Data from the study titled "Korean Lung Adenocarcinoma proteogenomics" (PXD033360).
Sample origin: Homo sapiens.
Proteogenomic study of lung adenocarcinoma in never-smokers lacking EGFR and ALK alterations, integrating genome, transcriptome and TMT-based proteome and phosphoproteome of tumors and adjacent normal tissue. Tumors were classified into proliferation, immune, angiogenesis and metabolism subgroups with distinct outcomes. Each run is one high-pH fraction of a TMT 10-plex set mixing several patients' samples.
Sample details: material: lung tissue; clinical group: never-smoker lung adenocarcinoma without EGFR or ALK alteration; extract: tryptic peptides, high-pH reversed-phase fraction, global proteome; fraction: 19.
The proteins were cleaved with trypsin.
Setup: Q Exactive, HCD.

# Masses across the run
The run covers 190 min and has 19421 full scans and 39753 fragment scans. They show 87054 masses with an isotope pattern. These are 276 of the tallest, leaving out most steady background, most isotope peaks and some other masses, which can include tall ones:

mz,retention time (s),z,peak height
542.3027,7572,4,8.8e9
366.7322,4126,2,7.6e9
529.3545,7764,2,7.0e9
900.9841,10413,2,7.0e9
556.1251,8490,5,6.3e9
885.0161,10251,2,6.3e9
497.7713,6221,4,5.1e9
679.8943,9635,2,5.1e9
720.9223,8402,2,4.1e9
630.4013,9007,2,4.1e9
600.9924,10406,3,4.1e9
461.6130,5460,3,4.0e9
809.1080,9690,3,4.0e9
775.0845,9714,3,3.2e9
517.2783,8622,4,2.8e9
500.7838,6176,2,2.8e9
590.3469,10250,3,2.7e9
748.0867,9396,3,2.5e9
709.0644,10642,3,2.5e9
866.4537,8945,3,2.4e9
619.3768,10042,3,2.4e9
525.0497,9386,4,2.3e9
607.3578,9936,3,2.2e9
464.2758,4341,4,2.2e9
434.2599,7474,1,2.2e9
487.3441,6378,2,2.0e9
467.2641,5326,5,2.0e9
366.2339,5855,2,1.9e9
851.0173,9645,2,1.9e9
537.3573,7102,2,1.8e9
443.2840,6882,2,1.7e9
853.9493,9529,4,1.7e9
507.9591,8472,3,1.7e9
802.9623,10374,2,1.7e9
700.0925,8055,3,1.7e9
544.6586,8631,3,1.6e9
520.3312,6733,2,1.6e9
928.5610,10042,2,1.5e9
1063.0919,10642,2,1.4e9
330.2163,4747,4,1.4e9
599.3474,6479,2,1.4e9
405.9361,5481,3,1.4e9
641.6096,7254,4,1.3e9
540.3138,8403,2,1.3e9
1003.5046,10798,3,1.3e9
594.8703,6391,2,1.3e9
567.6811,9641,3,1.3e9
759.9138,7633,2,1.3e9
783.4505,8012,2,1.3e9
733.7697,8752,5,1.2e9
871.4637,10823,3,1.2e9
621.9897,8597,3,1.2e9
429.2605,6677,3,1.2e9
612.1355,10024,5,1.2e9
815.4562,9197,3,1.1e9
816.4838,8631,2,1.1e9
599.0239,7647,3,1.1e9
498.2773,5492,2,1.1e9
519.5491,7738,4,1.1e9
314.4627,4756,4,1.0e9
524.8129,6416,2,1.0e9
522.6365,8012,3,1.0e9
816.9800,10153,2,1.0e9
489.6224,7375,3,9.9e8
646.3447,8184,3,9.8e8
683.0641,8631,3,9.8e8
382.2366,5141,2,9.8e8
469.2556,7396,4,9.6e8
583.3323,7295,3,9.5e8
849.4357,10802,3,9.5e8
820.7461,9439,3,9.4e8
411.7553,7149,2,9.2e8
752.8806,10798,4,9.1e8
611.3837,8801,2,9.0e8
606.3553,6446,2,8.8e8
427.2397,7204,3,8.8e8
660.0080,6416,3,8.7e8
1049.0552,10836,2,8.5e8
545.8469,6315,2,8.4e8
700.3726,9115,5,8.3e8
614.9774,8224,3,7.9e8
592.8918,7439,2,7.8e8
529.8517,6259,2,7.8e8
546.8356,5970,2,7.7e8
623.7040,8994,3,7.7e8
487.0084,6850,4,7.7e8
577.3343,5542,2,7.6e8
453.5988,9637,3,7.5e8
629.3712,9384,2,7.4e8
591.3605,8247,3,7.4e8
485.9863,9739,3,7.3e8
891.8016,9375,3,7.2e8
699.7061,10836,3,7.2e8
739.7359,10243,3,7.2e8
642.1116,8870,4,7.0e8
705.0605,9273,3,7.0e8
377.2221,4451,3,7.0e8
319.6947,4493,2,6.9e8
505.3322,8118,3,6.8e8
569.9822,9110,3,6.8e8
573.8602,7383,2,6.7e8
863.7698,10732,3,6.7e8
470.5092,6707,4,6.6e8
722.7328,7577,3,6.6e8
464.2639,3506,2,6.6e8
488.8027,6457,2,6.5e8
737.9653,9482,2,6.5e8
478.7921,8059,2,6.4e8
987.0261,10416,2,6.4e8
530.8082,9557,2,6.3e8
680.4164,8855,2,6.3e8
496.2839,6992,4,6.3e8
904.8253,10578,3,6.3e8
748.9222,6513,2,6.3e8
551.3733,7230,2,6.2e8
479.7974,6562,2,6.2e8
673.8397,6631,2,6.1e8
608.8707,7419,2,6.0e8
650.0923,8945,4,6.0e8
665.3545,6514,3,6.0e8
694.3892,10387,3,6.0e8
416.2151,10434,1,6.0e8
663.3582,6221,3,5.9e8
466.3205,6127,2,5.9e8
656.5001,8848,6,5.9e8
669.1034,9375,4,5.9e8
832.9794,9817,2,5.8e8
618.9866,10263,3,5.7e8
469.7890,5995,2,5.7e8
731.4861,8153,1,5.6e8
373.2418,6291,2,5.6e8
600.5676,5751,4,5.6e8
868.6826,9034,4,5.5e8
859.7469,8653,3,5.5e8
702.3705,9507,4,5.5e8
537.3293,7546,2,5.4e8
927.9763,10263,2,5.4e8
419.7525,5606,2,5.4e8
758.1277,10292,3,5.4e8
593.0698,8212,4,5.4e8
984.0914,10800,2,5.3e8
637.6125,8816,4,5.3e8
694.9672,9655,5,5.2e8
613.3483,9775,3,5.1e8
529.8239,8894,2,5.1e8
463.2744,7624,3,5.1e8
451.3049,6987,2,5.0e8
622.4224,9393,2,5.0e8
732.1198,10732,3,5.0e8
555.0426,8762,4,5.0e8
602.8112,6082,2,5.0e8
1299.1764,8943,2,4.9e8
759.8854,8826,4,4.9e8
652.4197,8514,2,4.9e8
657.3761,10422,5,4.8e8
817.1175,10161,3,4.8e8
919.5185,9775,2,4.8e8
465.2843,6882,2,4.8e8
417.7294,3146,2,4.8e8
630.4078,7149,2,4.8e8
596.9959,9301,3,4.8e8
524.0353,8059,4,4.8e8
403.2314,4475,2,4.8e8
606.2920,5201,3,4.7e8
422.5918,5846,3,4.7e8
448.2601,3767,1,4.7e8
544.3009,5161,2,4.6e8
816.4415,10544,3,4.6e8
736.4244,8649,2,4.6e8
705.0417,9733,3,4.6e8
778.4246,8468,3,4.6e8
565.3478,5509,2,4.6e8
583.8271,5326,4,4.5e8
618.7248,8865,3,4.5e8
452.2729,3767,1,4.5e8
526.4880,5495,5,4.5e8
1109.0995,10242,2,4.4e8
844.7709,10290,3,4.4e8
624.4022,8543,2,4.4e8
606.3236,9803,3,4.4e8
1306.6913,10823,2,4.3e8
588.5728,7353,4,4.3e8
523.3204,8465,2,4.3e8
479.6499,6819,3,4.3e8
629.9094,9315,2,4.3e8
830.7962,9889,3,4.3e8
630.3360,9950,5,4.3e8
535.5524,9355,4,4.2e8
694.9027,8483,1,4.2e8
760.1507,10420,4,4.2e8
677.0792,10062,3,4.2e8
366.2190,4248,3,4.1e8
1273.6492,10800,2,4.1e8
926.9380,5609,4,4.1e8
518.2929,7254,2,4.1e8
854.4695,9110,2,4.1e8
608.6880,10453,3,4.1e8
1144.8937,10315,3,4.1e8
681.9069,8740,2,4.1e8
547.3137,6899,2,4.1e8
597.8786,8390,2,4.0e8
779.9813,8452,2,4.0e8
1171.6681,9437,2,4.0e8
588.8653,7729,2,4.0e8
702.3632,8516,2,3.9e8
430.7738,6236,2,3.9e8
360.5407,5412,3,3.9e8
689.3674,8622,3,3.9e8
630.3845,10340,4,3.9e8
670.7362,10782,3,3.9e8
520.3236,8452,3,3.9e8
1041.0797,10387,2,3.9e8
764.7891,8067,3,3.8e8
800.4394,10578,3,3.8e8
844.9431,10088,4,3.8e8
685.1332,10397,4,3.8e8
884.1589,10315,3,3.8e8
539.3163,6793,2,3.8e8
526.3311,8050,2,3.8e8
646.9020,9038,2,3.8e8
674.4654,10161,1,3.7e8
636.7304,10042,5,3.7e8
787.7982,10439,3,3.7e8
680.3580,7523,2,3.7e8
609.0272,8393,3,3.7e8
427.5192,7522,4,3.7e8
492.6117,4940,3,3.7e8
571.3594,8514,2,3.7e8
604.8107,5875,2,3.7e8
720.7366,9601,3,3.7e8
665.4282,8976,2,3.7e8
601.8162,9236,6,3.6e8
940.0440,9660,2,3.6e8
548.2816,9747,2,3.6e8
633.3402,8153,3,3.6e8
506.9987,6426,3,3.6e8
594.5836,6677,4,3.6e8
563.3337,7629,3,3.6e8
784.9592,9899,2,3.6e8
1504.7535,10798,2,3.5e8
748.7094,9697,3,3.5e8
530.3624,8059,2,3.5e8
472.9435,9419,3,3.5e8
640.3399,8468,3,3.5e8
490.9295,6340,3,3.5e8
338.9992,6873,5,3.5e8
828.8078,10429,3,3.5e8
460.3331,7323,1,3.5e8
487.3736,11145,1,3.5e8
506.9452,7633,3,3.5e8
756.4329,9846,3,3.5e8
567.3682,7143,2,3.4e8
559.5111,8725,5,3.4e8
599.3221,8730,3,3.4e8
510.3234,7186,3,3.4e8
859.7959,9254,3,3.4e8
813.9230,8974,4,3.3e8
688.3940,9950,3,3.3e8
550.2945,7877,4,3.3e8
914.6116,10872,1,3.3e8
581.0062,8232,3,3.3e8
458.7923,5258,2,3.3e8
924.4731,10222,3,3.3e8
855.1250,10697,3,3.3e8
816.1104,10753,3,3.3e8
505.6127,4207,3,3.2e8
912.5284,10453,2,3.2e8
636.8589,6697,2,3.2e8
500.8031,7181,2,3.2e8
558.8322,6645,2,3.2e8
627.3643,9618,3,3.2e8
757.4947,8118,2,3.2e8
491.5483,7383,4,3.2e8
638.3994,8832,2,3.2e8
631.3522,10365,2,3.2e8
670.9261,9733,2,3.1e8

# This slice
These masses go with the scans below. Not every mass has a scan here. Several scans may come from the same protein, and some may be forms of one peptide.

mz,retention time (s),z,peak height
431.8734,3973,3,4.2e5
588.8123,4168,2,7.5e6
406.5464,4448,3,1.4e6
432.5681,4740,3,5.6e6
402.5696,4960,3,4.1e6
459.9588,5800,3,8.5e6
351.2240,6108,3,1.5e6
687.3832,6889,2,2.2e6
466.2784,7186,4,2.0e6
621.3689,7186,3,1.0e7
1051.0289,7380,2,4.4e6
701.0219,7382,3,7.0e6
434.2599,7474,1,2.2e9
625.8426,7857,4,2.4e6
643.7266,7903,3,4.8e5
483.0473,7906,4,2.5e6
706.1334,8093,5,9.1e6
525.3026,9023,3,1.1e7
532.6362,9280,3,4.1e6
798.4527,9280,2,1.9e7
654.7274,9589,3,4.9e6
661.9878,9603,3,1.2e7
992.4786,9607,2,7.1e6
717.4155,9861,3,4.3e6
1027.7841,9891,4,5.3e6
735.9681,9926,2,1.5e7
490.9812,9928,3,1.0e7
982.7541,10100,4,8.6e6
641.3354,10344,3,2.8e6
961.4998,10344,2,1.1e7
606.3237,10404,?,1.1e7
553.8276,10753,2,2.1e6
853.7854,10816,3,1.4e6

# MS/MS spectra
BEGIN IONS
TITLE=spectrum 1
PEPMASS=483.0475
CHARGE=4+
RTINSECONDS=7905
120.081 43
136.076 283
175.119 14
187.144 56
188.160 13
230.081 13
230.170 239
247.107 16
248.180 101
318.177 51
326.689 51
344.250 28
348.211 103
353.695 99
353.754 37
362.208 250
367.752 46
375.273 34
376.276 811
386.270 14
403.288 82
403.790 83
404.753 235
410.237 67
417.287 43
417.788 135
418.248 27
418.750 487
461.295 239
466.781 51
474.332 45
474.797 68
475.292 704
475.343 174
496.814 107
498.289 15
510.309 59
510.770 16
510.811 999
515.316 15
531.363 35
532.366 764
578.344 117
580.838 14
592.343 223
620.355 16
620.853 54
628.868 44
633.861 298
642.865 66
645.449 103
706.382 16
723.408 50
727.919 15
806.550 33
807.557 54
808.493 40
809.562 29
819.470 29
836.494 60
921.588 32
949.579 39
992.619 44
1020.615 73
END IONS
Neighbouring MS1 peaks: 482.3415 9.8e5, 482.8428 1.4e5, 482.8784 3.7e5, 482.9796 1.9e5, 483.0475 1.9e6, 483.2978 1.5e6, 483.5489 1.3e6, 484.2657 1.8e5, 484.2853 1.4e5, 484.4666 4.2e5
First choice: [TMT6plex]-REHALLAYTLGVK[TMT6plex]
Match confidence: 0.99
Source protein: Elongation factor 1-alpha 1 (EEF1A1, P68104) (or a close relative)
Explained peaks: 376.276 y1 +K[TMT6plex], 475.343 y2 +V, 532.366 y3 +G, 645.449 y4 +L, 386.270 b1 +[TMT6plex]-R, 515.316 b2 +E, 326.689 b3 2+ +H, 723.408 b4 +A, 362.208 b4 2+, 836.494 b5 +L, 418.750 b5 2+, 949.579 b6 +L, 475.292 b6 2+, 1020.615 b7 +A, 510.811 b7 2+, 592.343 b8 2+ +Y, 642.865 b9 2+ +T, 727.919 b11 2+ +LG, 498.289 b2-NH3, 318.177 b3-NH3 2+, 706.382 b4-NH3, 353.695 b4-NH3 2+, 819.470 b5-NH3, 410.237 b5-NH3 2+, 466.781 b6-NH3 2+, 633.861 b9-H2O 2+, 808.493 a5, 921.588 a6, 992.619 a7, 136.076 Y immonium, 230.170 tag ion

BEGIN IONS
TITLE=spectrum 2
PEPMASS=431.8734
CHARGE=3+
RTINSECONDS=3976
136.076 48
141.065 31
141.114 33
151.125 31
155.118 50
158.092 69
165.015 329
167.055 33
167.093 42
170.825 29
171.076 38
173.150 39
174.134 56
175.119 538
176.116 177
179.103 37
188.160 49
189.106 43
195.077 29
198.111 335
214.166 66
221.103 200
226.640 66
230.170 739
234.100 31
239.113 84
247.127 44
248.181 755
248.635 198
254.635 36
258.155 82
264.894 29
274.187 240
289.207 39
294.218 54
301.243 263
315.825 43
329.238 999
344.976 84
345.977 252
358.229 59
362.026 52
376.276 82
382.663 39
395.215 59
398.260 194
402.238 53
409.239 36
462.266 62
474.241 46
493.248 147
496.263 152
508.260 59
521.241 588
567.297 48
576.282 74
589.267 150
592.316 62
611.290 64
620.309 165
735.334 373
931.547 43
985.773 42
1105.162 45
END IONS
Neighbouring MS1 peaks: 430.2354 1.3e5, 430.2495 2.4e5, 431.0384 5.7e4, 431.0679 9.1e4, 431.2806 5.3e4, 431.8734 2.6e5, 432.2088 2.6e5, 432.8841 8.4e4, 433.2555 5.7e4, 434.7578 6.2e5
First choice: no peptide assigned

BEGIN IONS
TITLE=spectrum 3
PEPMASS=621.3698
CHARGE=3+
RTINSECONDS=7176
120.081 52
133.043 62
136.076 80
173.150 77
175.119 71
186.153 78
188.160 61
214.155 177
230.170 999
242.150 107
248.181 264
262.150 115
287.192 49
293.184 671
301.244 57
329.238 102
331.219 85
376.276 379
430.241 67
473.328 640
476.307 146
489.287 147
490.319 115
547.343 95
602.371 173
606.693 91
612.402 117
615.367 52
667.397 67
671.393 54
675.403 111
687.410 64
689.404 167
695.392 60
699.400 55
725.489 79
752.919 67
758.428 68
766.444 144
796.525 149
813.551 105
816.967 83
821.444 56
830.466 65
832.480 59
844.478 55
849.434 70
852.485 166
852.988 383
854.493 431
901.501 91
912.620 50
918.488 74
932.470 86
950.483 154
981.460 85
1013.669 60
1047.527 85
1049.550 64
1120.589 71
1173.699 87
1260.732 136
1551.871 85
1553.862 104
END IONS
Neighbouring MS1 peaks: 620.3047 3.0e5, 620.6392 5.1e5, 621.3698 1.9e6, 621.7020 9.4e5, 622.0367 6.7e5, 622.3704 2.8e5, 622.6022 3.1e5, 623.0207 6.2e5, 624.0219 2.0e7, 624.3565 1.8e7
First choice: [TMT6plex]-TGTLSC[Carbamidomethyl]TVALRPK[TMT6plex]
Match confidence: 0.99
Source protein: Endoglin (ENG, P17813)
Explained peaks: 376.276 y1 +K[TMT6plex], 473.328 y2 +P, 813.551 y5 +ALR, 912.620 y6 +V, 1013.669 y7 +T, 1173.699 y8 +C[Carbamidomethyl], 1260.732 y9 +S, 687.410 y10 2+ +L, 766.444 y12 2+ +GT, 331.219 b1 +[TMT6plex]-T, 489.287 b3 +GT, 602.371 b4 +L, 689.404 b5 +S, 849.434 b6 +C[Carbamidomethyl], 950.483 b7 +T, 1049.550 b8 +V, 1120.589 b9 +A, 695.392 b11 2+ +LR, 612.402 y3-NH3, 725.489 y4-NH3, 796.525 y5-NH3, 671.393 b5-H2O, 932.470 b7-H2O, 821.444 a6, 615.367 precursor-H2O 3+, 133.043 C(cam) immonium, 230.170 tag ion

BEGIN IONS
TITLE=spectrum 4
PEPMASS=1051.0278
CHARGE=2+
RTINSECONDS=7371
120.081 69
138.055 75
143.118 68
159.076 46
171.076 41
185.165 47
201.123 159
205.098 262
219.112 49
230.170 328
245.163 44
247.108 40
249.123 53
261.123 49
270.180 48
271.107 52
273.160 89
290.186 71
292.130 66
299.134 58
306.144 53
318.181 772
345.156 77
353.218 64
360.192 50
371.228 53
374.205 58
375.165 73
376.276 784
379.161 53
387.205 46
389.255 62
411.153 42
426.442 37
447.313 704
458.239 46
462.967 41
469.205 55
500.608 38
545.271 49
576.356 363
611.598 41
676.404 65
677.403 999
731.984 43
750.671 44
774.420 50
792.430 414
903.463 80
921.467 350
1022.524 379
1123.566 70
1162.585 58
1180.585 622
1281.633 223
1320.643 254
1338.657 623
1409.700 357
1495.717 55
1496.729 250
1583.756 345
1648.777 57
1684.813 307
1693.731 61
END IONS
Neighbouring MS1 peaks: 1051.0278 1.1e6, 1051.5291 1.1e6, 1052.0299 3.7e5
First choice: FGIVTSSAGTGTTEDTEAK[TMT6plex]
Match confidence: 0.99
Source protein: SAP domain-containing ribonucleoprotein (SARNP, P82979)
Explained peaks: 376.276 y1 +K[TMT6plex], 447.313 y2 +A, 576.356 y3 +E, 677.403 y4 +T, 792.430 y5 +D, 1022.524 y7 +TE, 1123.566 y8 +T, 1281.633 y10 +TG, 1338.657 y11 +G, 1409.700 y12 +A, 1496.729 y13 +S, 1583.756 y14 +S, 1684.813 y15 +T, 205.098 b2 +FG, 318.181 b3 +I, 921.467 b10, 1180.585 b13 +GTT, 774.420 y5-H2O, 1320.643 y11-H2O, 903.463 b10-H2O, 1162.585 b13-H2O, 290.186 a3, 159.076 int. SA, 201.123 int. VT, 270.180 int. GIV, 371.228 int. GIVT, 120.081 F immonium, 230.170 tag ion

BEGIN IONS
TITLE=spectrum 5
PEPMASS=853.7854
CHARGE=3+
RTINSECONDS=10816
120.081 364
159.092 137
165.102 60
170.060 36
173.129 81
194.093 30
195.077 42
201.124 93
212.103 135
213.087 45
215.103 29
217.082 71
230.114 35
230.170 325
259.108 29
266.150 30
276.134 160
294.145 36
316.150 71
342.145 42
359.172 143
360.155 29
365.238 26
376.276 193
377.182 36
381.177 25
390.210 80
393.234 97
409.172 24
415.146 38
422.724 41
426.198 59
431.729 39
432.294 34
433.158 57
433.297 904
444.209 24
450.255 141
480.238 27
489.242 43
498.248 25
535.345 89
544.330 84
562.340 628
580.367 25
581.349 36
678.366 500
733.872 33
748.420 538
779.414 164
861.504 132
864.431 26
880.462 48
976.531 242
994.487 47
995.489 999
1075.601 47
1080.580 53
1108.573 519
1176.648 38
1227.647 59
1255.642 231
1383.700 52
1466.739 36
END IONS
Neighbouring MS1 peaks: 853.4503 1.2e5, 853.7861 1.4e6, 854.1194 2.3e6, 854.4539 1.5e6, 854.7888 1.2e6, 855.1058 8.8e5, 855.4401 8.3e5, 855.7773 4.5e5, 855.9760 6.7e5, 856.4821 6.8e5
First choice: [TMT6plex]-YGIN[Deamidated]TTDIFQTVDLWEGK[TMT6plex]
Match confidence: 0.98
Source protein: Transgelin-2 (TAGLN2, P37802)
Explained peaks: 376.276 y1 +K[TMT6plex], 433.297 y2 +G, 562.340 y3 +E, 748.420 y4 +W, 861.504 y5 +L, 976.531 y6 +D, 1075.601 y7 +V, 1176.648 y8 +T, 393.234 b1 +[TMT6plex]-Y, 450.255 b2 +G, 678.366 b4 +IN[Deamidated], 779.414 b5 +T, 880.462 b6 +T, 995.489 b7 +D, 1108.573 b8 +I, 1255.642 b9 +F, 1383.700 b10 +Q, 544.330 y3-H2O, 1466.739 b11-H2O, 365.238 a1, 535.345 a3, 1080.580 a8, 1227.647 a9, 173.129 int. TV-CO, 201.124 int. TV, 212.103 int. QT-H2O, 215.103 int. VD, 217.082 int. N[Deamidated]T, 230.114 int. QT, 276.134 int. FQ, 316.150 int. TVD, 359.172 int. FQT-H2O, 377.182 int. FQT, 433.158 int. N[Deamidated]TTD, 444.209 int. QTVD, 120.081 F immonium, 159.092 W immonium, 230.170 tag ion

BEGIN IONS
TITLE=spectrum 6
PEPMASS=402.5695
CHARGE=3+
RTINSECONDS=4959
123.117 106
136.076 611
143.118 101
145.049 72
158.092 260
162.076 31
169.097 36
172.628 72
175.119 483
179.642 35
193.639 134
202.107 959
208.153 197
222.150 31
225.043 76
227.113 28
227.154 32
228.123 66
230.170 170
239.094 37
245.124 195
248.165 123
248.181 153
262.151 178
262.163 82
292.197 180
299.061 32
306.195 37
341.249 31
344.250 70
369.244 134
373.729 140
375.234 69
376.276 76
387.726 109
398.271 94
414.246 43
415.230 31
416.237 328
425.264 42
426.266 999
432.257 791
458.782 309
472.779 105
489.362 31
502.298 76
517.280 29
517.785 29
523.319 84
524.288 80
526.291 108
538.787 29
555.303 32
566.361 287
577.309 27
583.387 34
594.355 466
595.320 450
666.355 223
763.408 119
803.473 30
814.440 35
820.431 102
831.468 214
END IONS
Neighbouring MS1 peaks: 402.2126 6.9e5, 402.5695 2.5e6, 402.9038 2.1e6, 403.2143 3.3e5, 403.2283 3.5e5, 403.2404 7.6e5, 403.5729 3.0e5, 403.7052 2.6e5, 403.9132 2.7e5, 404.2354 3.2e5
First choice: [TMT6plex]-RGPAYGLSR
Match confidence: 0.99
Source protein: Transgelin-2 (TAGLN2, P37802)
Explained peaks: 175.119 y1 +R, 262.151 y2 +S, 375.234 y3 +L, 432.257 y4 +G, 595.320 y5 +Y, 666.355 y6 +A, 763.408 y7 +P, 820.431 y8 +G, 193.639 b1 2+ +[TMT6plex]-R, 222.150 b2 2+ +G, 306.195 b4 2+ +PA, 387.726 b5 2+ +Y, 831.468 b6 +G, 416.237 b6 2+, 472.779 b7 2+ +L, 158.092 y1-NH3, 245.124 y2-NH3, 414.246 y4-H2O, 415.230 y4-NH3, 577.309 y5-H2O, 426.266 b2-NH3, 523.319 b3-NH3, 262.163 b3-NH3 2+, 594.355 b4-NH3, 814.440 b6-NH3, 803.473 a6, 169.097 int. PA, 136.076 Y immonium, 230.170 tag ion

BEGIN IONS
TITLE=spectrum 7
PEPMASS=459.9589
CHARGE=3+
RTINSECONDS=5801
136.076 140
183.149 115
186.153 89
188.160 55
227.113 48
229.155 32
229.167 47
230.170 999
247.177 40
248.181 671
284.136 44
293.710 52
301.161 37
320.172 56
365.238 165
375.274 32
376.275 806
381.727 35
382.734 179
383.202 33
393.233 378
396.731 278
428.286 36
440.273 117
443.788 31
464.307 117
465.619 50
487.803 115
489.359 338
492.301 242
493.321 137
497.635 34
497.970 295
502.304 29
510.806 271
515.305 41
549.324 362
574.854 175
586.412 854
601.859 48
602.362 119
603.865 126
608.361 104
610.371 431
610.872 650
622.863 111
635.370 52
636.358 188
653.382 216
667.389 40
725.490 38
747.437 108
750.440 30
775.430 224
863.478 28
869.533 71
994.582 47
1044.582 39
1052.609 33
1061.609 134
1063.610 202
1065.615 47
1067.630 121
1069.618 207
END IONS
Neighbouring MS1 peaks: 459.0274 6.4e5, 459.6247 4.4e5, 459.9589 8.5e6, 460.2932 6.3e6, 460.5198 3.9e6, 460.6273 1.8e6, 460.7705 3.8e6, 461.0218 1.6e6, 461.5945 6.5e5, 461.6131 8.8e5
First choice: [TMT6plex]-YVGSRPIK[TMT6plex]
Match confidence: 0.99
Source protein: RNA-binding protein 42 (RBM42, Q9BTD8)
Explained peaks: 376.275 y1 +K[TMT6plex], 489.359 y2 +I, 586.412 y3 +P, 293.710 y3 2+, 443.788 y6 2+ +GSR, 493.321 y7 2+ +V, 393.233 b1 +[TMT6plex]-Y, 492.301 b2 +V, 549.324 b3 +G, 636.358 b4 +S, 396.731 b5 2+ +R, 725.490 y4-NH3, 869.533 y6-NH3, 775.430 b5-NH3, 365.238 a1, 464.307 a2, 608.361 a4, 301.161 int. GSR, 136.076 Y immonium, 230.170 tag ion

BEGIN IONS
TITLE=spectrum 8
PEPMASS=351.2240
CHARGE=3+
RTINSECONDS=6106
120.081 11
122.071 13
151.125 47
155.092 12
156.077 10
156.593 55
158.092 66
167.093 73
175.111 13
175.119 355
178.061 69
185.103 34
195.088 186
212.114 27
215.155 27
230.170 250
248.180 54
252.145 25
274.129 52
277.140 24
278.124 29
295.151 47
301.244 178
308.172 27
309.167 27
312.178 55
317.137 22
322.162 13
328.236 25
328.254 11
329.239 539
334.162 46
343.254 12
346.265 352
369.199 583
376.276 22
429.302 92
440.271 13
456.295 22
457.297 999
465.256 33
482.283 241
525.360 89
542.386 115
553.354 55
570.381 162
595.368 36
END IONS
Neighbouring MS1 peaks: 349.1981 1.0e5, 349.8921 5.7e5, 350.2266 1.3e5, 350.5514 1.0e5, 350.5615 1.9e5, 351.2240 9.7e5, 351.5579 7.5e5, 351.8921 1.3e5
First choice: [TMT6plex]-VQLLGHR
Match confidence: 0.70
Alternative assignments: [TMT6plex]-INLIGHR (confidence 0.25)
More than one peptide fits the precursor and some of the fragments.
Source protein: Ankyrin repeat and SAM domain-containing protein 1A (ANKS1A, Q92625), if the peptide is right
Explained peaks (best match): 175.119 y1 +R, 312.178 y2 +H, 156.593 y2 2+, 369.199 y3 +G, 185.103 y3 2+, 482.283 y4 +L, 595.368 y5 +L, 329.239 b1 +[TMT6plex]-V, 457.297 b2 +Q, 570.381 b3 +L, 158.092 y1-NH3, 295.151 y2-NH3, 465.256 y4-NH3, 440.271 b2-NH3, 553.354 b3-NH3, 301.244 a1, 429.302 a2, 542.386 a3, 167.093 int. GH-CO, 195.088 int. GH, 308.172 int. LGH, 230.170 tag ion

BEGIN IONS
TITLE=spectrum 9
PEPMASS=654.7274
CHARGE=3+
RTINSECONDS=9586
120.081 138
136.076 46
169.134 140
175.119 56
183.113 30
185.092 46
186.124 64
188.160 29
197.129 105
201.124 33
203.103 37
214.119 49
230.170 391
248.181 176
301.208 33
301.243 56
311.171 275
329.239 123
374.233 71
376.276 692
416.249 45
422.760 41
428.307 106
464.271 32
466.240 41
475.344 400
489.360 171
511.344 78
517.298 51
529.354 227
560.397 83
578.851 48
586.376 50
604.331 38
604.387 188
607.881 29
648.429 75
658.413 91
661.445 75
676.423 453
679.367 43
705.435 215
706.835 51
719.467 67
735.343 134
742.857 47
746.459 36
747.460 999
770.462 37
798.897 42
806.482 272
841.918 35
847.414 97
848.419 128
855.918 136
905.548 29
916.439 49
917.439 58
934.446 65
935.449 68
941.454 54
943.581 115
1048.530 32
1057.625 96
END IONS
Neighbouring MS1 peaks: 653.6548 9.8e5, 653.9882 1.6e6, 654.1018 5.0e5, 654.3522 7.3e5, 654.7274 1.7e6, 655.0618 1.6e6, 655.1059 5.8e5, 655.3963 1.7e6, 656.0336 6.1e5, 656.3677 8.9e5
First choice: [TMT6plex]-VVTFAPVNVTTEVK[TMT6plex]
Match confidence: 0.99
Source protein: Elongation factor 1-alpha 1 (EEF1A1, P68104) (or a close relative)
Explained peaks: 376.276 y1 +K[TMT6plex], 475.344 y2 +V, 604.387 y3 +E, 705.435 y4 +T, 806.482 y5 +T, 905.548 y6 +V, 329.239 b1 +[TMT6plex]-V, 428.307 b2 +V, 529.354 b3 +T, 676.423 b4 +F, 747.460 b5 +A, 943.581 b7 +PV, 1057.625 b8 +N, 586.376 y3-H2O, 511.344 b3-H2O, 658.413 b4-H2O, 301.243 a1, 648.429 a4, 719.467 a5, 169.134 int. PV-CO, 183.113 int. VT-H2O, 185.092 int. TT-H2O, 186.124 int. VN-CO, 197.129 int. PV, 201.124 int. VT, 203.103 int. TT, 214.119 int. VN, 311.171 int. PVN, 120.081 F immonium, 230.170 tag ion

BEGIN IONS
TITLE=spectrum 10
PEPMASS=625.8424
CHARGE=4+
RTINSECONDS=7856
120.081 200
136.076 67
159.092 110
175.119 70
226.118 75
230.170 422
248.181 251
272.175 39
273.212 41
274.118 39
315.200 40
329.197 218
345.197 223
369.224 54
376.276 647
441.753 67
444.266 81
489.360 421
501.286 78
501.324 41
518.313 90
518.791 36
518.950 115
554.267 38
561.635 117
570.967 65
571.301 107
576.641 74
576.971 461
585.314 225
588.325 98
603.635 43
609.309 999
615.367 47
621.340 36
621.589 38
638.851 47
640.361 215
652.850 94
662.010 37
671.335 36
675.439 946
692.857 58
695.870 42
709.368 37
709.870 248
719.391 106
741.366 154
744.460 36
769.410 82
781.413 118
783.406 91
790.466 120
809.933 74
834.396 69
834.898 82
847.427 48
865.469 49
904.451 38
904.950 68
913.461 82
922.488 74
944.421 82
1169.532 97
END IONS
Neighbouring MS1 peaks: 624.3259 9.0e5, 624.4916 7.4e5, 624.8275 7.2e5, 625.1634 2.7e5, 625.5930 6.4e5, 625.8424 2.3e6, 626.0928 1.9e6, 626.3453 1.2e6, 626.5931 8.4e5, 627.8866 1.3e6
First choice: [TMT6plex]-DVGRPQPGRENFQN[Deamidated]WLK[TMT6plex]
Match confidence: 0.90
Source protein: Transgelin-2 (TAGLN2, P37802)
Explained peaks: 376.276 y1 +K[TMT6plex], 489.360 y2 +L, 675.439 y3 +W, 790.466 y4 +N[Deamidated], 809.933 y11 2+, 922.488 y13 2+ +PQ, 719.391 y16 3+ +VGR, 345.197 b1 +[TMT6plex]-D, 444.266 b2 +V, 501.286 b3 +G, 329.197 b4 2+ +R, 441.753 b6 2+ +PQ, 518.791 b8 2+ +PG, 570.967 b13 3+, 913.461 b14 2+ +N[Deamidated], 609.309 b14 3+, 671.335 b15 3+ +W, 640.361 b4-NH3, 865.469 b6-NH3, 588.325 b9-NH3 2+, 652.850 b10-NH3 2+, 709.870 b11-NH3 2+, 783.406 b12-NH3 2+, 847.427 b13-NH3 2+, 904.451 b14-H2O 2+, 904.950 b14-NH3 2+, 621.340 precursor-H2O 4+, 621.589 precursor-NH3 4+, 226.118 int. PQ, 554.267 int. PGREN, 120.081 F immonium, 159.092 W immonium, 230.170 tag ion, 571.301 b13 3+ iso1

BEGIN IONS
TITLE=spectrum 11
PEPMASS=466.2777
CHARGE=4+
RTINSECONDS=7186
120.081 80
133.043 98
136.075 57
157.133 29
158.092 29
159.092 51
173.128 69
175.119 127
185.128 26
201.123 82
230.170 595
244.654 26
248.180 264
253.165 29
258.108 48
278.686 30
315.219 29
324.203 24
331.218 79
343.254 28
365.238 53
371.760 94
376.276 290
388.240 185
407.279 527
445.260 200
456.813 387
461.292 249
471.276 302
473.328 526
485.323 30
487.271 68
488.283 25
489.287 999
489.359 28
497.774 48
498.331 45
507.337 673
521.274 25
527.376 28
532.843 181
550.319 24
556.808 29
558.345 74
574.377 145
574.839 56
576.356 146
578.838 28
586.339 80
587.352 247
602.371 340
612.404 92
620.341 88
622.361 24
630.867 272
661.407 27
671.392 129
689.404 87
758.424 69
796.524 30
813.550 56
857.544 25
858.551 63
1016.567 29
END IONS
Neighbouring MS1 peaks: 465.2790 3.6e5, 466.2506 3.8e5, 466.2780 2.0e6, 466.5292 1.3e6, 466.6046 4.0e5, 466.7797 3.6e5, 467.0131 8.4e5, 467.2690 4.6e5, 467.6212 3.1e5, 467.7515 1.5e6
The same neutral mass as scan 3, at another charge and at about the same time. Recurring here: that scan's b1, b3, b4, b5, y1, y2 and y5.
First choice: [TMT6plex]-TGTLSC[Carbamidomethyl]TVALRPK[TMT6plex]
Match confidence: 0.99
Source protein: Endoglin (ENG, P17813)
Explained peaks: 376.276 y1 +K[TMT6plex], 473.328 y2 +P, 315.219 y3 2+ +R, 371.760 y4 2+ +L, 813.550 y5 +A, 407.279 y5 2+, 456.813 y6 2+ +V, 507.337 y7 2+ +T, 587.352 y8 2+ +C[Carbamidomethyl], 630.867 y9 2+ +S, 331.218 b1 +[TMT6plex]-T, 388.240 b2 +G, 489.287 b3 +T, 602.371 b4 +L, 689.404 b5 +S, 612.404 y3-NH3, 796.524 y5-NH3, 498.331 y7-H2O 2+, 578.838 y8-NH3 2+, 622.361 y9-NH3 2+, 471.276 b3-H2O, 671.392 b5-H2O, 461.292 a3, 574.377 a4, 661.407 a5, 157.133 int. AL-CO, 173.128 int. LS-CO, 185.128 int. AL, 201.123 int. LS, 133.043 C(cam) immonium, 230.170 tag ion

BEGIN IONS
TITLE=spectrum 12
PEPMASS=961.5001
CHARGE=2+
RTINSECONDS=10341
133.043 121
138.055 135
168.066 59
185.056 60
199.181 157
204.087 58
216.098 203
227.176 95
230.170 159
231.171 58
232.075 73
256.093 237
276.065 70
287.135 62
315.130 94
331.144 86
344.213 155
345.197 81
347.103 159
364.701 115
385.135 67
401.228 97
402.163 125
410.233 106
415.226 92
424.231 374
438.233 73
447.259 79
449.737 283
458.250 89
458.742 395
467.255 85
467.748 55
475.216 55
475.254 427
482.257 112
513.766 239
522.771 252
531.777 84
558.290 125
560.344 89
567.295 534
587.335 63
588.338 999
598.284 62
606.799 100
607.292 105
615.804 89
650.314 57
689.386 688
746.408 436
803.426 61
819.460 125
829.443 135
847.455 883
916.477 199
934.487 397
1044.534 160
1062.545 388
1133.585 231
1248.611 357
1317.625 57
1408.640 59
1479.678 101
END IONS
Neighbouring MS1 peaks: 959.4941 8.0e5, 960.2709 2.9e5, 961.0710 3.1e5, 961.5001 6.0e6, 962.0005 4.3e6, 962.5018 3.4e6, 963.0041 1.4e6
First choice: [TMT6plex]-NMITGTSQADC[Carbamidomethyl]AVLIV
Match confidence: 0.99
Source protein: Elongation factor 1-alpha 1 (EEF1A1, P68104) (or a close relative)
Explained peaks: 231.171 y2 +IV, 344.213 b1 +[TMT6plex]-N, 475.254 b2 +M, 588.338 b3 +I, 689.386 b4 +T, 746.408 b5 +G, 847.455 b6 +T, 934.487 b7 +S, 1062.545 b8 +Q, 1133.585 b9 +A, 1248.611 b10 +D, 1408.640 b11 +C[Carbamidomethyl], 1479.678 b12 +A, 1317.625 y13-NH3, 829.443 b6-H2O, 916.477 b7-H2O, 1044.534 b8-H2O, 447.259 a2, 560.344 a3, 819.460 a6, 199.181 int. LI-CO, 216.098 int. SQ, 227.176 int. LI, 232.075 int. C[Carbamidomethyl]A, 276.065 int. DC[Carbamidomethyl], 287.135 int. SQA, 315.130 int. QAD, 331.144 int. C[Carbamidomethyl]AV, 347.103 int. ADC[Carbamidomethyl], 402.163 int. SQAD, 133.043 C(cam) immonium, 230.170 tag ion

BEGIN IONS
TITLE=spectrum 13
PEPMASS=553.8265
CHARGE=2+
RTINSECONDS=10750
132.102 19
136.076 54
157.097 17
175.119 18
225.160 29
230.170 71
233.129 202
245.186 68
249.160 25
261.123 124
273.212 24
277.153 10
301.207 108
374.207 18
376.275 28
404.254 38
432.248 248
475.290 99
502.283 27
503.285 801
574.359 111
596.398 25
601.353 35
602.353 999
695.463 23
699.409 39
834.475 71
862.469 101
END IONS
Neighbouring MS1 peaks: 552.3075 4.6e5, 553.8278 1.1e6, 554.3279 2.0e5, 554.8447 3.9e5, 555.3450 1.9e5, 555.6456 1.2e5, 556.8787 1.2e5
First choice: [TMT6plex]-AMAVPYLL
Match confidence: 0.99
Source protein: Melanophilin (MLPH, Q9BV36)
Explained peaks: 132.102 y1 +L, 245.186 y2 +L, 301.207 b1 +[TMT6plex]-A, 432.248 b2 +M, 503.285 b3 +A, 602.353 b4 +V, 699.409 b5 +P, 862.469 b6 +Y, 273.212 a1, 404.254 a2, 475.290 a3, 574.359 a4, 834.475 a6, 233.129 int. PY-CO, 249.160 int. YL-CO, 261.123 int. PY, 277.153 int. YL, 374.207 int. PYL, 136.076 Y immonium, 230.170 tag ion

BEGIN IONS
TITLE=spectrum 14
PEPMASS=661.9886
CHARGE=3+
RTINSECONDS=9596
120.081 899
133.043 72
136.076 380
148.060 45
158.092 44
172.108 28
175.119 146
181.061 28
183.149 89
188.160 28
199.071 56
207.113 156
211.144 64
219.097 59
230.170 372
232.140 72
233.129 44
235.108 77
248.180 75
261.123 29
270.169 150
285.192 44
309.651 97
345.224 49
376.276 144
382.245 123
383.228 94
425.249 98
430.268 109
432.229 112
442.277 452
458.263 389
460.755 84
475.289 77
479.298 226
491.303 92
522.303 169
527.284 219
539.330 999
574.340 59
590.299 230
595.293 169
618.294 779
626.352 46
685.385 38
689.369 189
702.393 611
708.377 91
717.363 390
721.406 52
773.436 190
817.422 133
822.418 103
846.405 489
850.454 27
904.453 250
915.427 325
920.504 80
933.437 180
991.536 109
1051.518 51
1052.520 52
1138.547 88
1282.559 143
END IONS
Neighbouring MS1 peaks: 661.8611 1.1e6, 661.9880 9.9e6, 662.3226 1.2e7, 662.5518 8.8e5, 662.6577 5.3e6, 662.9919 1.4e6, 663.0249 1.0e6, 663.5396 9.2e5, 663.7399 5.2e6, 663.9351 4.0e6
First choice: [TMT6plex]-PMC[Carbamidomethyl]VESFSDYPPLGR
Match confidence: 0.99
Source protein: Elongation factor 1-alpha 1 (EEF1A1, P68104) (or a close relative)
Explained peaks: 175.119 y1 +R, 232.140 y2 +G, 345.224 y3 +L, 442.277 y4 +P, 539.330 y5 +P, 270.169 y5 2+, 702.393 y6 +Y, 817.422 y7 +D, 904.453 y8 +S, 1051.518 y9 +F, 1138.547 y10 +S, 458.263 b2 +[TMT6plex]-PM, 618.294 b3 +C[Carbamidomethyl], 717.363 b4 +V, 846.405 b5 +E, 933.437 b6 +S, 1282.559 b9 +FSD, 158.092 y1-NH3, 425.249 y4-NH3, 522.303 y5-NH3, 915.427 b6-H2O, 430.268 a2, 590.299 a3, 689.369 a4, 183.149 int. PL-CO, 207.113 int. SF-CO, 211.144 int. PL, 233.129 int. YP-CO, 235.108 int. SF, 261.123 int. YP, 120.081 F immonium, 133.043 C(cam) immonium, 136.076 Y immonium, 230.170 tag ion, 1052.520 y9 iso1

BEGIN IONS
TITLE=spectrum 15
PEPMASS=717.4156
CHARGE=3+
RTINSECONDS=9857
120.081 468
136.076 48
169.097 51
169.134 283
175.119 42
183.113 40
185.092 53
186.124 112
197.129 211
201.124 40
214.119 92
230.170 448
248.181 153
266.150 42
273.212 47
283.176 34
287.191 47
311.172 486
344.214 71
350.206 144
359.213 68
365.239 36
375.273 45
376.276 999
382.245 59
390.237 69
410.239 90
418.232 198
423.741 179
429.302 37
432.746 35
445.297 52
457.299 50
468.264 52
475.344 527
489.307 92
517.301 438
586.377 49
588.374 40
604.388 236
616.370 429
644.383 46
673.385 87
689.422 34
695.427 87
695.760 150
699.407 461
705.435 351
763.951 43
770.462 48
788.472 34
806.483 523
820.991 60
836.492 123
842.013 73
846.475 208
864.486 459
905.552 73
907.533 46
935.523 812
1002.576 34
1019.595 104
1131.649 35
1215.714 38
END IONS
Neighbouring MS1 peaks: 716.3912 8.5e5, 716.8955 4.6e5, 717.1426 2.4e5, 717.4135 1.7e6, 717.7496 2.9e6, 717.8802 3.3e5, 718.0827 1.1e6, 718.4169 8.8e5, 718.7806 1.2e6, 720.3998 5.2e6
Compared with scan 9, the neutral mass is about 188.06 Da heavier. Recurring here: that scan's y1, y2, y3, y4, y5 and y6. Moved by the same mass: that scan's b1 to 517.301 (b3 here), b2 to 616.370 (b4 here), b4 to 864.486 (b6 here), b5 to 935.523 (b7 here), b7 to 1131.649 (b9 here).
First choice: [TMT6plex]-GMVVTFAPVNVTTEVK[TMT6plex]
Match confidence: 0.99
Source protein: Elongation factor 1-alpha 1 (EEF1A1, P68104) (or a close relative)
Explained peaks: 376.276 y1 +K[TMT6plex], 475.344 y2 +V, 604.388 y3 +E, 705.435 y4 +T, 806.483 y5 +T, 905.552 y6 +V, 1019.595 y7 +N, 1215.714 y9 +PV, 287.191 b1 +[TMT6plex]-G, 418.232 b2 +M, 517.301 b3 +V, 616.370 b4 +V, 864.486 b6 +TF, 935.523 b7 +A, 1131.649 b9 +PV, 586.377 y3-H2O, 344.214 y4-H2O 2+, 788.472 y5-H2O, 1002.576 y7-NH3, 699.407 b5-H2O, 846.475 b6-H2O, 390.237 a2, 489.307 a3, 588.374 a4, 836.492 a6, 907.533 a7, 169.097 int. AP, 169.134 int. PV-CO, 183.113 int. VT-H2O, 186.124 int. VN-CO, 197.129 int. PV, 201.124 int. VT, 214.119 int. VN, 311.172 int. PVN, 410.239 int. PVNV, 120.081 F immonium, 230.170 tag ion

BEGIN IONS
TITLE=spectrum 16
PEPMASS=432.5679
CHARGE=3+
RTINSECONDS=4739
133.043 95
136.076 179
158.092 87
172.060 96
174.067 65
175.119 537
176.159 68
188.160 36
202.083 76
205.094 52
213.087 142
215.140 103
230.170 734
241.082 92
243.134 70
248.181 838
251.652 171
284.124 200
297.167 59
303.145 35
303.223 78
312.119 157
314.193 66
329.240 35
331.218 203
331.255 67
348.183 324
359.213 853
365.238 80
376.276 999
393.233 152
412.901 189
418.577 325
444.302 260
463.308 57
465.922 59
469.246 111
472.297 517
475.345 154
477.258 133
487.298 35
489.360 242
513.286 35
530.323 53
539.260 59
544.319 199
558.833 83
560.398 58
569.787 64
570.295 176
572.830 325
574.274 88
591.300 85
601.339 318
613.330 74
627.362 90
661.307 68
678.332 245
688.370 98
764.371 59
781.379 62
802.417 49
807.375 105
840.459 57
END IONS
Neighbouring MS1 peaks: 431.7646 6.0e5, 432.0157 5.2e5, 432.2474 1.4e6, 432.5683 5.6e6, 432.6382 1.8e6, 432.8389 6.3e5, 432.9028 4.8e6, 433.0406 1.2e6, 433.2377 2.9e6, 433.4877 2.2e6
First choice: [TMT6plex]-ELESNYRR
Match confidence: 0.99
Source protein: Protein OS-9 (OS9, Q13438)
Explained peaks: 175.119 y1 +R, 331.218 y2 +R, 348.183 y5 2+ +SNY, 469.246 y7 2+ +LE, 359.213 b1 +[TMT6plex]-E, 472.297 b2 +L, 601.339 b3 +E, 688.370 b4 +S, 802.417 b5 +N, 158.092 y1-NH3, 314.193 y2-NH3, 477.258 y3-NH3, 591.300 y4-NH3, 678.332 y5-NH3, 807.375 y6-NH3, 444.302 a2, 136.076 Y immonium, 230.170 tag ion

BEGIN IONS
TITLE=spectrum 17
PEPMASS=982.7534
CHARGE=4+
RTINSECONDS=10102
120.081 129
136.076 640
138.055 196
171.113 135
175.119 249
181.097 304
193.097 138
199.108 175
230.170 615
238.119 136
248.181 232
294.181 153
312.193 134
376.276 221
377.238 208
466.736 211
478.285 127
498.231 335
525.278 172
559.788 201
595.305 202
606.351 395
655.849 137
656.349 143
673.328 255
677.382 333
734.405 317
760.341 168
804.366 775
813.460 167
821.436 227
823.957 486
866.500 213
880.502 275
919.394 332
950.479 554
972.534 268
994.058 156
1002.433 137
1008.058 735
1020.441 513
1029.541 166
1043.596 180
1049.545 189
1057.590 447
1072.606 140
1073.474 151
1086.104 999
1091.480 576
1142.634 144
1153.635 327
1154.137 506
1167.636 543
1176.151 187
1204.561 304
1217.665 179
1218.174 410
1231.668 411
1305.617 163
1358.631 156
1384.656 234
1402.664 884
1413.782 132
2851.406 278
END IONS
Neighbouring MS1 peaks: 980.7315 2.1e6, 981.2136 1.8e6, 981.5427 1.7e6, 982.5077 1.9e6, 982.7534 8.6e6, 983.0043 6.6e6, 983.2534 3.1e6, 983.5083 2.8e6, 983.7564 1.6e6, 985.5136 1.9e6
First choice: [TMT6plex]-FTQAGSEVSALLGRIPSAVGYQPTLATDM[Oxidation]GTMQER
Match confidence: 0.65
Alternative assignments: [TMT6plex]-FTQAGSEVSALLGRIPSAVGYQPTLATDMGTM[Oxidation]QER (confidence 0.35)
The doubt is over which residue is modified.
Source protein: ATP synthase F(1) complex subunit beta, mitochondrial (ATP5F1B, P06576)
Explained peaks (best match): 175.119 y1 +R, 377.238 b1 +[TMT6plex]-F, 478.285 b2 +T, 606.351 b3 +Q, 677.382 b4 +A, 734.405 b5 +G, 821.436 b6 +S, 950.479 b7 +E, 1049.545 b8 +V, 823.957 b14 2+, 880.502 b15 2+ +I, 972.534 b17 2+ +PS, 1008.058 b18 2+ +A, 1057.590 b19 2+ +V, 1086.104 b20 2+ +G, 1167.636 b21 2+ +Y, 1231.668 b22 2+ +Q, 804.366 y7-CH4SO, 919.394 y8-CH4SO, 1020.441 y9-CH4SO, 1091.480 y10-CH4SO, 1204.561 y11-CH4SO, 1305.617 y12-CH4SO, 1402.664 y13-CH4SO, 1413.782 b26-H2O 2+, 294.181 int. PTL-H2O, 312.193 int. PTL, 120.081 F immonium, 136.076 Y immonium, 230.170 tag ion

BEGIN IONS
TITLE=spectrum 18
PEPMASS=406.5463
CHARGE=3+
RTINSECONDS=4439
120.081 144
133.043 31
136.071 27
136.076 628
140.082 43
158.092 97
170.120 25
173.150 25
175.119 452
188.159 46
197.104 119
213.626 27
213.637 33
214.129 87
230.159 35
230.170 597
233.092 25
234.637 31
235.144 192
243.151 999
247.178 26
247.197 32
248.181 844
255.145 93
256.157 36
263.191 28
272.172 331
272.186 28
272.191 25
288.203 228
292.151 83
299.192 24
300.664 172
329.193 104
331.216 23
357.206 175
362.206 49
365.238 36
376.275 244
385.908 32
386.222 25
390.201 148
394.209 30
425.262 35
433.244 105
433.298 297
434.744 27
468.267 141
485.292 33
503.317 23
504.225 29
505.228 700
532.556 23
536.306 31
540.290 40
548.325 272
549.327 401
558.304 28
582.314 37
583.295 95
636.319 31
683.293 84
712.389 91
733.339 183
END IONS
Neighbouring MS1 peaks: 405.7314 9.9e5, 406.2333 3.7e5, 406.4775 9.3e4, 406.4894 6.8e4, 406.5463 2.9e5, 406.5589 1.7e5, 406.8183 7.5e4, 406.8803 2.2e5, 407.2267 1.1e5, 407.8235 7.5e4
First choice: [TMT6plex]-C[Carbamidomethyl]DLN[Deamidated]GRPR
Match confidence: 0.99
Source protein: Protein OS-9 (OS9, Q13438)
Explained peaks: 175.119 y1 +R, 272.172 y2 +P, 485.292 y4 +GR, 243.151 y4 2+, 300.664 y5 2+ +N[Deamidated], 357.206 y6 2+ +L, 390.201 b1 +[TMT6plex]-C[Carbamidomethyl], 505.228 b2 +D, 733.339 b4 +LN[Deamidated], 158.092 y1-NH3, 255.145 y2-NH3, 468.267 y4-NH3, 234.637 y4-NH3 2+, 583.295 y5-NH3, 292.151 y5-NH3 2+, 362.206 a1, 214.129 int. GR, 133.043 C(cam) immonium, 230.170 tag ion

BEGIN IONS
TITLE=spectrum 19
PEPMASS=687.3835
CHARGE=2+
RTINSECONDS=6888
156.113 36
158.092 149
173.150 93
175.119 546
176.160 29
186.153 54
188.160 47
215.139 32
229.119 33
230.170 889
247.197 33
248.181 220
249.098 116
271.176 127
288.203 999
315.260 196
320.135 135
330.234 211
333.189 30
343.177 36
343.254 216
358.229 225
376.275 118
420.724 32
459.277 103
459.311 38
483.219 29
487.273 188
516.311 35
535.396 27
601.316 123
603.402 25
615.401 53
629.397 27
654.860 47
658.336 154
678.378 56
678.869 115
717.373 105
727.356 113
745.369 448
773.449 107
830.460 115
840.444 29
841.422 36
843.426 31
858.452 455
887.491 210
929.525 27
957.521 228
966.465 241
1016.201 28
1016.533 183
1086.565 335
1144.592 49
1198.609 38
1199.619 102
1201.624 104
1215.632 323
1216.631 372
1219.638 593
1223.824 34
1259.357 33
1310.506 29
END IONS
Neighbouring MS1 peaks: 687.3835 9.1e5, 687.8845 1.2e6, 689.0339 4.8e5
First choice: [TMT6plex]-QENGSLVEIR
Match confidence: 0.99
Source protein: Large ribosomal subunit protein uL6 (RPL9, P32969)
Explained peaks: 175.119 y1 +R, 288.203 y2 +I, 516.311 y4 +VE, 629.397 y5 +L, 773.449 y7 +GS, 887.491 y8 +N, 1016.533 y9 +E, 358.229 b1 +[TMT6plex]-Q, 487.273 b2 +E, 601.316 b3 +N, 658.336 b4 +G, 745.369 b5 +S, 858.452 b6 +L, 957.521 b7 +V, 1086.565 b8 +E, 158.092 y1-NH3, 271.176 y2-NH3, 727.356 b5-H2O, 840.444 b6-H2O, 841.422 b6-NH3, 330.234 a1, 459.277 a2, 717.373 a5, 830.460 a6, 929.525 a7, 678.378 precursor-H2O 2+, 678.869 precursor-NH3 2+, 229.119 int. VE, 230.170 tag ion

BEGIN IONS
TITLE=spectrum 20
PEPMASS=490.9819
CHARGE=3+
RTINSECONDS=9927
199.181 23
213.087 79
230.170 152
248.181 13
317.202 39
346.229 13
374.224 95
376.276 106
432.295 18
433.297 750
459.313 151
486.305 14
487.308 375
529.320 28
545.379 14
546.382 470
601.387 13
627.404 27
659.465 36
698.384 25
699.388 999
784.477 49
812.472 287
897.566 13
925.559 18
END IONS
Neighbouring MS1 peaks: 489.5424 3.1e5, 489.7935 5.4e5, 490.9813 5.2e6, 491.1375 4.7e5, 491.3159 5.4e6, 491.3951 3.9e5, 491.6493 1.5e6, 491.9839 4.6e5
First choice: [TMT6plex]-SGLPDLILGK[TMT6plex]
Match confidence: 0.99
Source protein: Epidermal growth factor receptor substrate 15 (EPS15, P42566)
Explained peaks: 376.276 y1 +K[TMT6plex], 433.297 y2 +G, 546.382 y3 +L, 659.465 y4 +I, 317.202 b1 +[TMT6plex]-S, 374.224 b2 +G, 487.308 b3 +L, 699.388 b5 +PD, 812.472 b6 +L, 925.559 b7 +I, 346.229 a2, 459.313 a3, 784.477 a6, 897.566 a7, 213.087 int. PD, 230.170 tag ion

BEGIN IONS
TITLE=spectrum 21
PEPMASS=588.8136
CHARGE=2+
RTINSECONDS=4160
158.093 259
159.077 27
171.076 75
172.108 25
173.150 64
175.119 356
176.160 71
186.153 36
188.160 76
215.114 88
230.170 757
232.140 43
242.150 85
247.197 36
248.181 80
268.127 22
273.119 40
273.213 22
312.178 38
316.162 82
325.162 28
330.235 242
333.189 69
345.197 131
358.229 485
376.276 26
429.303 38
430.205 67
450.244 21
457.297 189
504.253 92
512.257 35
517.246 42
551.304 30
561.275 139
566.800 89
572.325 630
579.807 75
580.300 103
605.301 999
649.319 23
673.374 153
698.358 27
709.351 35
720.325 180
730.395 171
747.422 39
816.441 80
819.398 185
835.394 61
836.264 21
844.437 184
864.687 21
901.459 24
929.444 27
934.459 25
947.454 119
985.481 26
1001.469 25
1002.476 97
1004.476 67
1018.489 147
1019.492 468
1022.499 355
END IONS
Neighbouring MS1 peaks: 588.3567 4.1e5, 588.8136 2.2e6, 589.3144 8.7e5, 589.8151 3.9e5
First choice: [TMT6plex]-QVDTGNTGR
Match confidence: 0.99
Source protein: Epidermal growth factor receptor substrate 15 (EPS15, P42566)
Explained peaks: 175.119 y1 +R, 232.140 y2 +G, 333.189 y3 +T, 504.253 y5 +GN, 605.301 y6 +T, 720.325 y7 +D, 819.398 y8 +V, 358.229 b1 +[TMT6plex]-Q, 457.297 b2 +V, 572.325 b3 +D, 673.374 b4 +T, 730.395 b5 +G, 844.437 b6 +N, 158.093 y1-NH3, 215.114 y2-NH3, 316.162 y3-NH3, 430.205 y4-NH3, 985.481 b8-NH3, 330.235 a1, 429.303 a2, 816.441 a6, 579.807 precursor-H2O 2+, 580.300 precursor-NH3 2+, 159.077 int. TG, 273.119 int. TGN, 230.170 tag ion

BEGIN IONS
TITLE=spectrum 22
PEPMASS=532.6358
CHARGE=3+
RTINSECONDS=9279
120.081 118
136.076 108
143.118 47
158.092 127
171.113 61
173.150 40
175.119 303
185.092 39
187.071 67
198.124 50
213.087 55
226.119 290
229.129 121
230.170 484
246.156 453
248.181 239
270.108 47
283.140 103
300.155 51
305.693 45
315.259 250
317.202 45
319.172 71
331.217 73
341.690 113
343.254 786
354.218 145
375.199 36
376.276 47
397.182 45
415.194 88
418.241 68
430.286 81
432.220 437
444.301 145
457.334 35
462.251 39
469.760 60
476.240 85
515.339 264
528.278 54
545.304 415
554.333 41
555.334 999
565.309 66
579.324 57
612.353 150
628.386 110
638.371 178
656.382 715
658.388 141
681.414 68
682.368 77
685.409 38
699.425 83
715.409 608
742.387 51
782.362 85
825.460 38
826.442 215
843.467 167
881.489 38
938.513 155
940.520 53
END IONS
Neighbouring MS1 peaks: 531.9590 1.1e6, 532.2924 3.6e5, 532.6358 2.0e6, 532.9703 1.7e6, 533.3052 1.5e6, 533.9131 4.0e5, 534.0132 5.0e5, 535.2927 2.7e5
First choice: [TMT6plex]-LPDTPQGLLGEAR
Match confidence: 0.99
Source protein: Endoglin (ENG, P17813)
Explained peaks: 175.119 y1 +R, 246.156 y2 +A, 375.199 y3 +E, 432.220 y4 +G, 545.304 y5 +L, 658.388 y6 +L, 715.409 y7 +G, 843.467 y8 +Q, 940.520 y9 +P, 343.254 b1 +[TMT6plex]-L, 555.334 b3 +PD, 656.382 b4 +T, 881.489 b6 +PQ, 938.513 b7 +G, 158.092 y1-NH3, 229.129 y2-NH3, 415.194 y4-NH3, 528.278 y5-NH3, 825.460 y8-H2O, 826.442 y8-NH3, 462.251 y9-NH3 2+, 638.371 b4-H2O, 315.259 a1, 628.386 a4, 143.118 int. GL-CO, 171.113 int. GL, 185.092 int. PD-CO, 187.071 int. GE, 198.124 int. PQ-CO, 213.087 int. PD, 226.119 int. PQ, 283.140 int. PQG, 300.155 int. LGE, 230.170 tag ion

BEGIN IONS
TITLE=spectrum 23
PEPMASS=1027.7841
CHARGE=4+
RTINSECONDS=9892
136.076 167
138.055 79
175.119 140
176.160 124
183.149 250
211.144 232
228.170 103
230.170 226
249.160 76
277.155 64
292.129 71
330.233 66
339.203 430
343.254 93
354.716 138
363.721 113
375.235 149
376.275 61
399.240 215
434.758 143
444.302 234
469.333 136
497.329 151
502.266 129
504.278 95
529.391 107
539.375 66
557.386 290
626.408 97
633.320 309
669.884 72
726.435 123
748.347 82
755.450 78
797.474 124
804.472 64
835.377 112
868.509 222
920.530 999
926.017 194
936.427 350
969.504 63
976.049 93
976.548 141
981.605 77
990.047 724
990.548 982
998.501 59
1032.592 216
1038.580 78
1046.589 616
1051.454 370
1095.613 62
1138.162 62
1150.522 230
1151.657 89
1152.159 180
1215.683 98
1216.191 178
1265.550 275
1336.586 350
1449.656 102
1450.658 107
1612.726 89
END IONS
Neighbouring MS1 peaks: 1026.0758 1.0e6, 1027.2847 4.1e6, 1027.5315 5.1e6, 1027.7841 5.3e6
First choice: [TMT6plex]-M[Oxidation]ALGTAAALGSNVIRNEQLPLQYLADVDTSDEESIR via the M+2 peak
Match confidence: 0.80
Source protein: Melanophilin (MLPH, Q9BV36), if the peptide is right
Explained peaks: 175.119 y1 +R, 375.235 y3 +SI, 504.278 y4 +E, 633.320 y5 +E, 748.347 y6 +D, 835.377 y7 +S, 936.427 y8 +T, 1051.454 y9 +D, 1150.522 y10 +V, 1265.550 y11 +D, 1336.586 y12 +A, 1612.726 y14 +YL, 497.329 b3-CH4SO, 726.435 b6-CH4SO, 797.474 b7-CH4SO, 868.509 b8-CH4SO, 339.203 int. QLP, 502.266 int. PLQY, 136.076 Y immonium, 230.170 tag ion

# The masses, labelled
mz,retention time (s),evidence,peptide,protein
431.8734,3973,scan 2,not assigned,-
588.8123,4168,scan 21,[TMT6plex]-QVDTGNTGR,EPS15
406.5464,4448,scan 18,[TMT6plex]-C[Carbamidomethyl]DLN[Deamidated]GRPR,OS9
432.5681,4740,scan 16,[TMT6plex]-ELESNYRR,OS9
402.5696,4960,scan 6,[TMT6plex]-RGPAYGLSR,TAGLN2
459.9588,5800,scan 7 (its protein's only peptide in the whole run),[TMT6plex]-YVGSRPIK[TMT6plex],RBM42 (rests on one peptide)
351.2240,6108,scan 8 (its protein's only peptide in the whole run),[TMT6plex]-VQLLGHR (uncertain),"ANKS1A, if the peptide is right (rests on one peptide)"
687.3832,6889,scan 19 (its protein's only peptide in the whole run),[TMT6plex]-QENGSLVEIR,RPL9 (rests on one peptide)
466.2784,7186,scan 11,[TMT6plex]-TGTLSC[Carbamidomethyl]TVALRPK[TMT6plex],ENG
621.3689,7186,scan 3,[TMT6plex]-TGTLSC[Carbamidomethyl]TVALRPK[TMT6plex],ENG
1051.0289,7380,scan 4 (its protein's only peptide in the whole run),FGIVTSSAGTGTTEDTEAK[TMT6plex],SARNP (rests on one peptide)
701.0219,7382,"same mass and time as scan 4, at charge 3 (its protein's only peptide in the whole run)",FGIVTSSAGTGTTEDTEAK[TMT6plex],SARNP (rests on one peptide)
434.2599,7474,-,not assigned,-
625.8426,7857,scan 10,[TMT6plex]-DVGRPQPGRENFQN[Deamidated]WLK[TMT6plex],TAGLN2
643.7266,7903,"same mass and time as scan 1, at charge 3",[TMT6plex]-REHALLAYTLGVK[TMT6plex],EEF1A1 (or a close relative)
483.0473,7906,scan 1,[TMT6plex]-REHALLAYTLGVK[TMT6plex],EEF1A1 (or a close relative)
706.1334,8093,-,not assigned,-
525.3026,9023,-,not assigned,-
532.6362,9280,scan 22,[TMT6plex]-LPDTPQGLLGEAR,ENG
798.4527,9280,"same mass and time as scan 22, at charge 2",[TMT6plex]-LPDTPQGLLGEAR,ENG
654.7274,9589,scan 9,[TMT6plex]-VVTFAPVNVTTEVK[TMT6plex],EEF1A1 (or a close relative)
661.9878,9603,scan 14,[TMT6plex]-PMC[Carbamidomethyl]VESFSDYPPLGR,EEF1A1 (or a close relative)
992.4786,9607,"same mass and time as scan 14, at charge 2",[TMT6plex]-PMC[Carbamidomethyl]VESFSDYPPLGR,EEF1A1 (or a close relative)
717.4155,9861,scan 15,[TMT6plex]-GMVVTFAPVNVTTEVK[TMT6plex],EEF1A1 (or a close relative)
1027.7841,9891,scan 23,[TMT6plex]-M[Oxidation]ALGTAAALGSNVIRNEQLPLQYLADVDTSDEESIR via the M+2 peak (uncertain),"MLPH, if the peptide is right"
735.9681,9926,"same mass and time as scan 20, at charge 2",[TMT6plex]-SGLPDLILGK[TMT6plex],EPS15
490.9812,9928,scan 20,[TMT6plex]-SGLPDLILGK[TMT6plex],EPS15
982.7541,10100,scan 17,[TMT6plex]-FTQAGSEVSALLGRIPSAVGYQPTLATDM[Oxidation]GTMQER (site uncertain),ATP5F1B
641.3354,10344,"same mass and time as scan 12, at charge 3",[TMT6plex]-NMITGTSQADC[Carbamidomethyl]AVLIV,EEF1A1 (or a close relative)
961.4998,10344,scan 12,[TMT6plex]-NMITGTSQADC[Carbamidomethyl]AVLIV,EEF1A1 (or a close relative)
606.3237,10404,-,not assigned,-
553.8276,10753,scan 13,[TMT6plex]-AMAVPYLL,MLPH
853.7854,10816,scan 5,[TMT6plex]-YGIN[Deamidated]TTDIFQTVDLWEGK[TMT6plex],TAGLN2

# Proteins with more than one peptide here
- Scans 1, 9, 12, 14 and 15: 5 peptides of Elongation factor 1-alpha 1 (EEF1A1, P68104). These scans cover residues 101-116, 134-146, 275-290 and 409-423 of its 462 residues. Each could also come from a close relative.
- Scans 3, 11 and 22: 2 peptides of Endoglin (ENG, P17813). These scans cover residues 292-304 and 544-556 of its 658 residues.
- Scans 5, 6 and 10: 3 peptides of Transgelin-2 (TAGLN2, P37802). These scans cover residues 4-12, 41-57 and 103-120 of its 199 residues.
- Scans 16 and 18: 2 peptides of Protein OS-9 (OS9, Q13438). These scans cover residues 181-188 and 642-649 of its 667 residues.
- Scans 20 and 21: 2 peptides of Epidermal growth factor receptor substrate 15 (EPS15, P42566). These scans cover residues 25-33 and 46-55 of its 896 residues.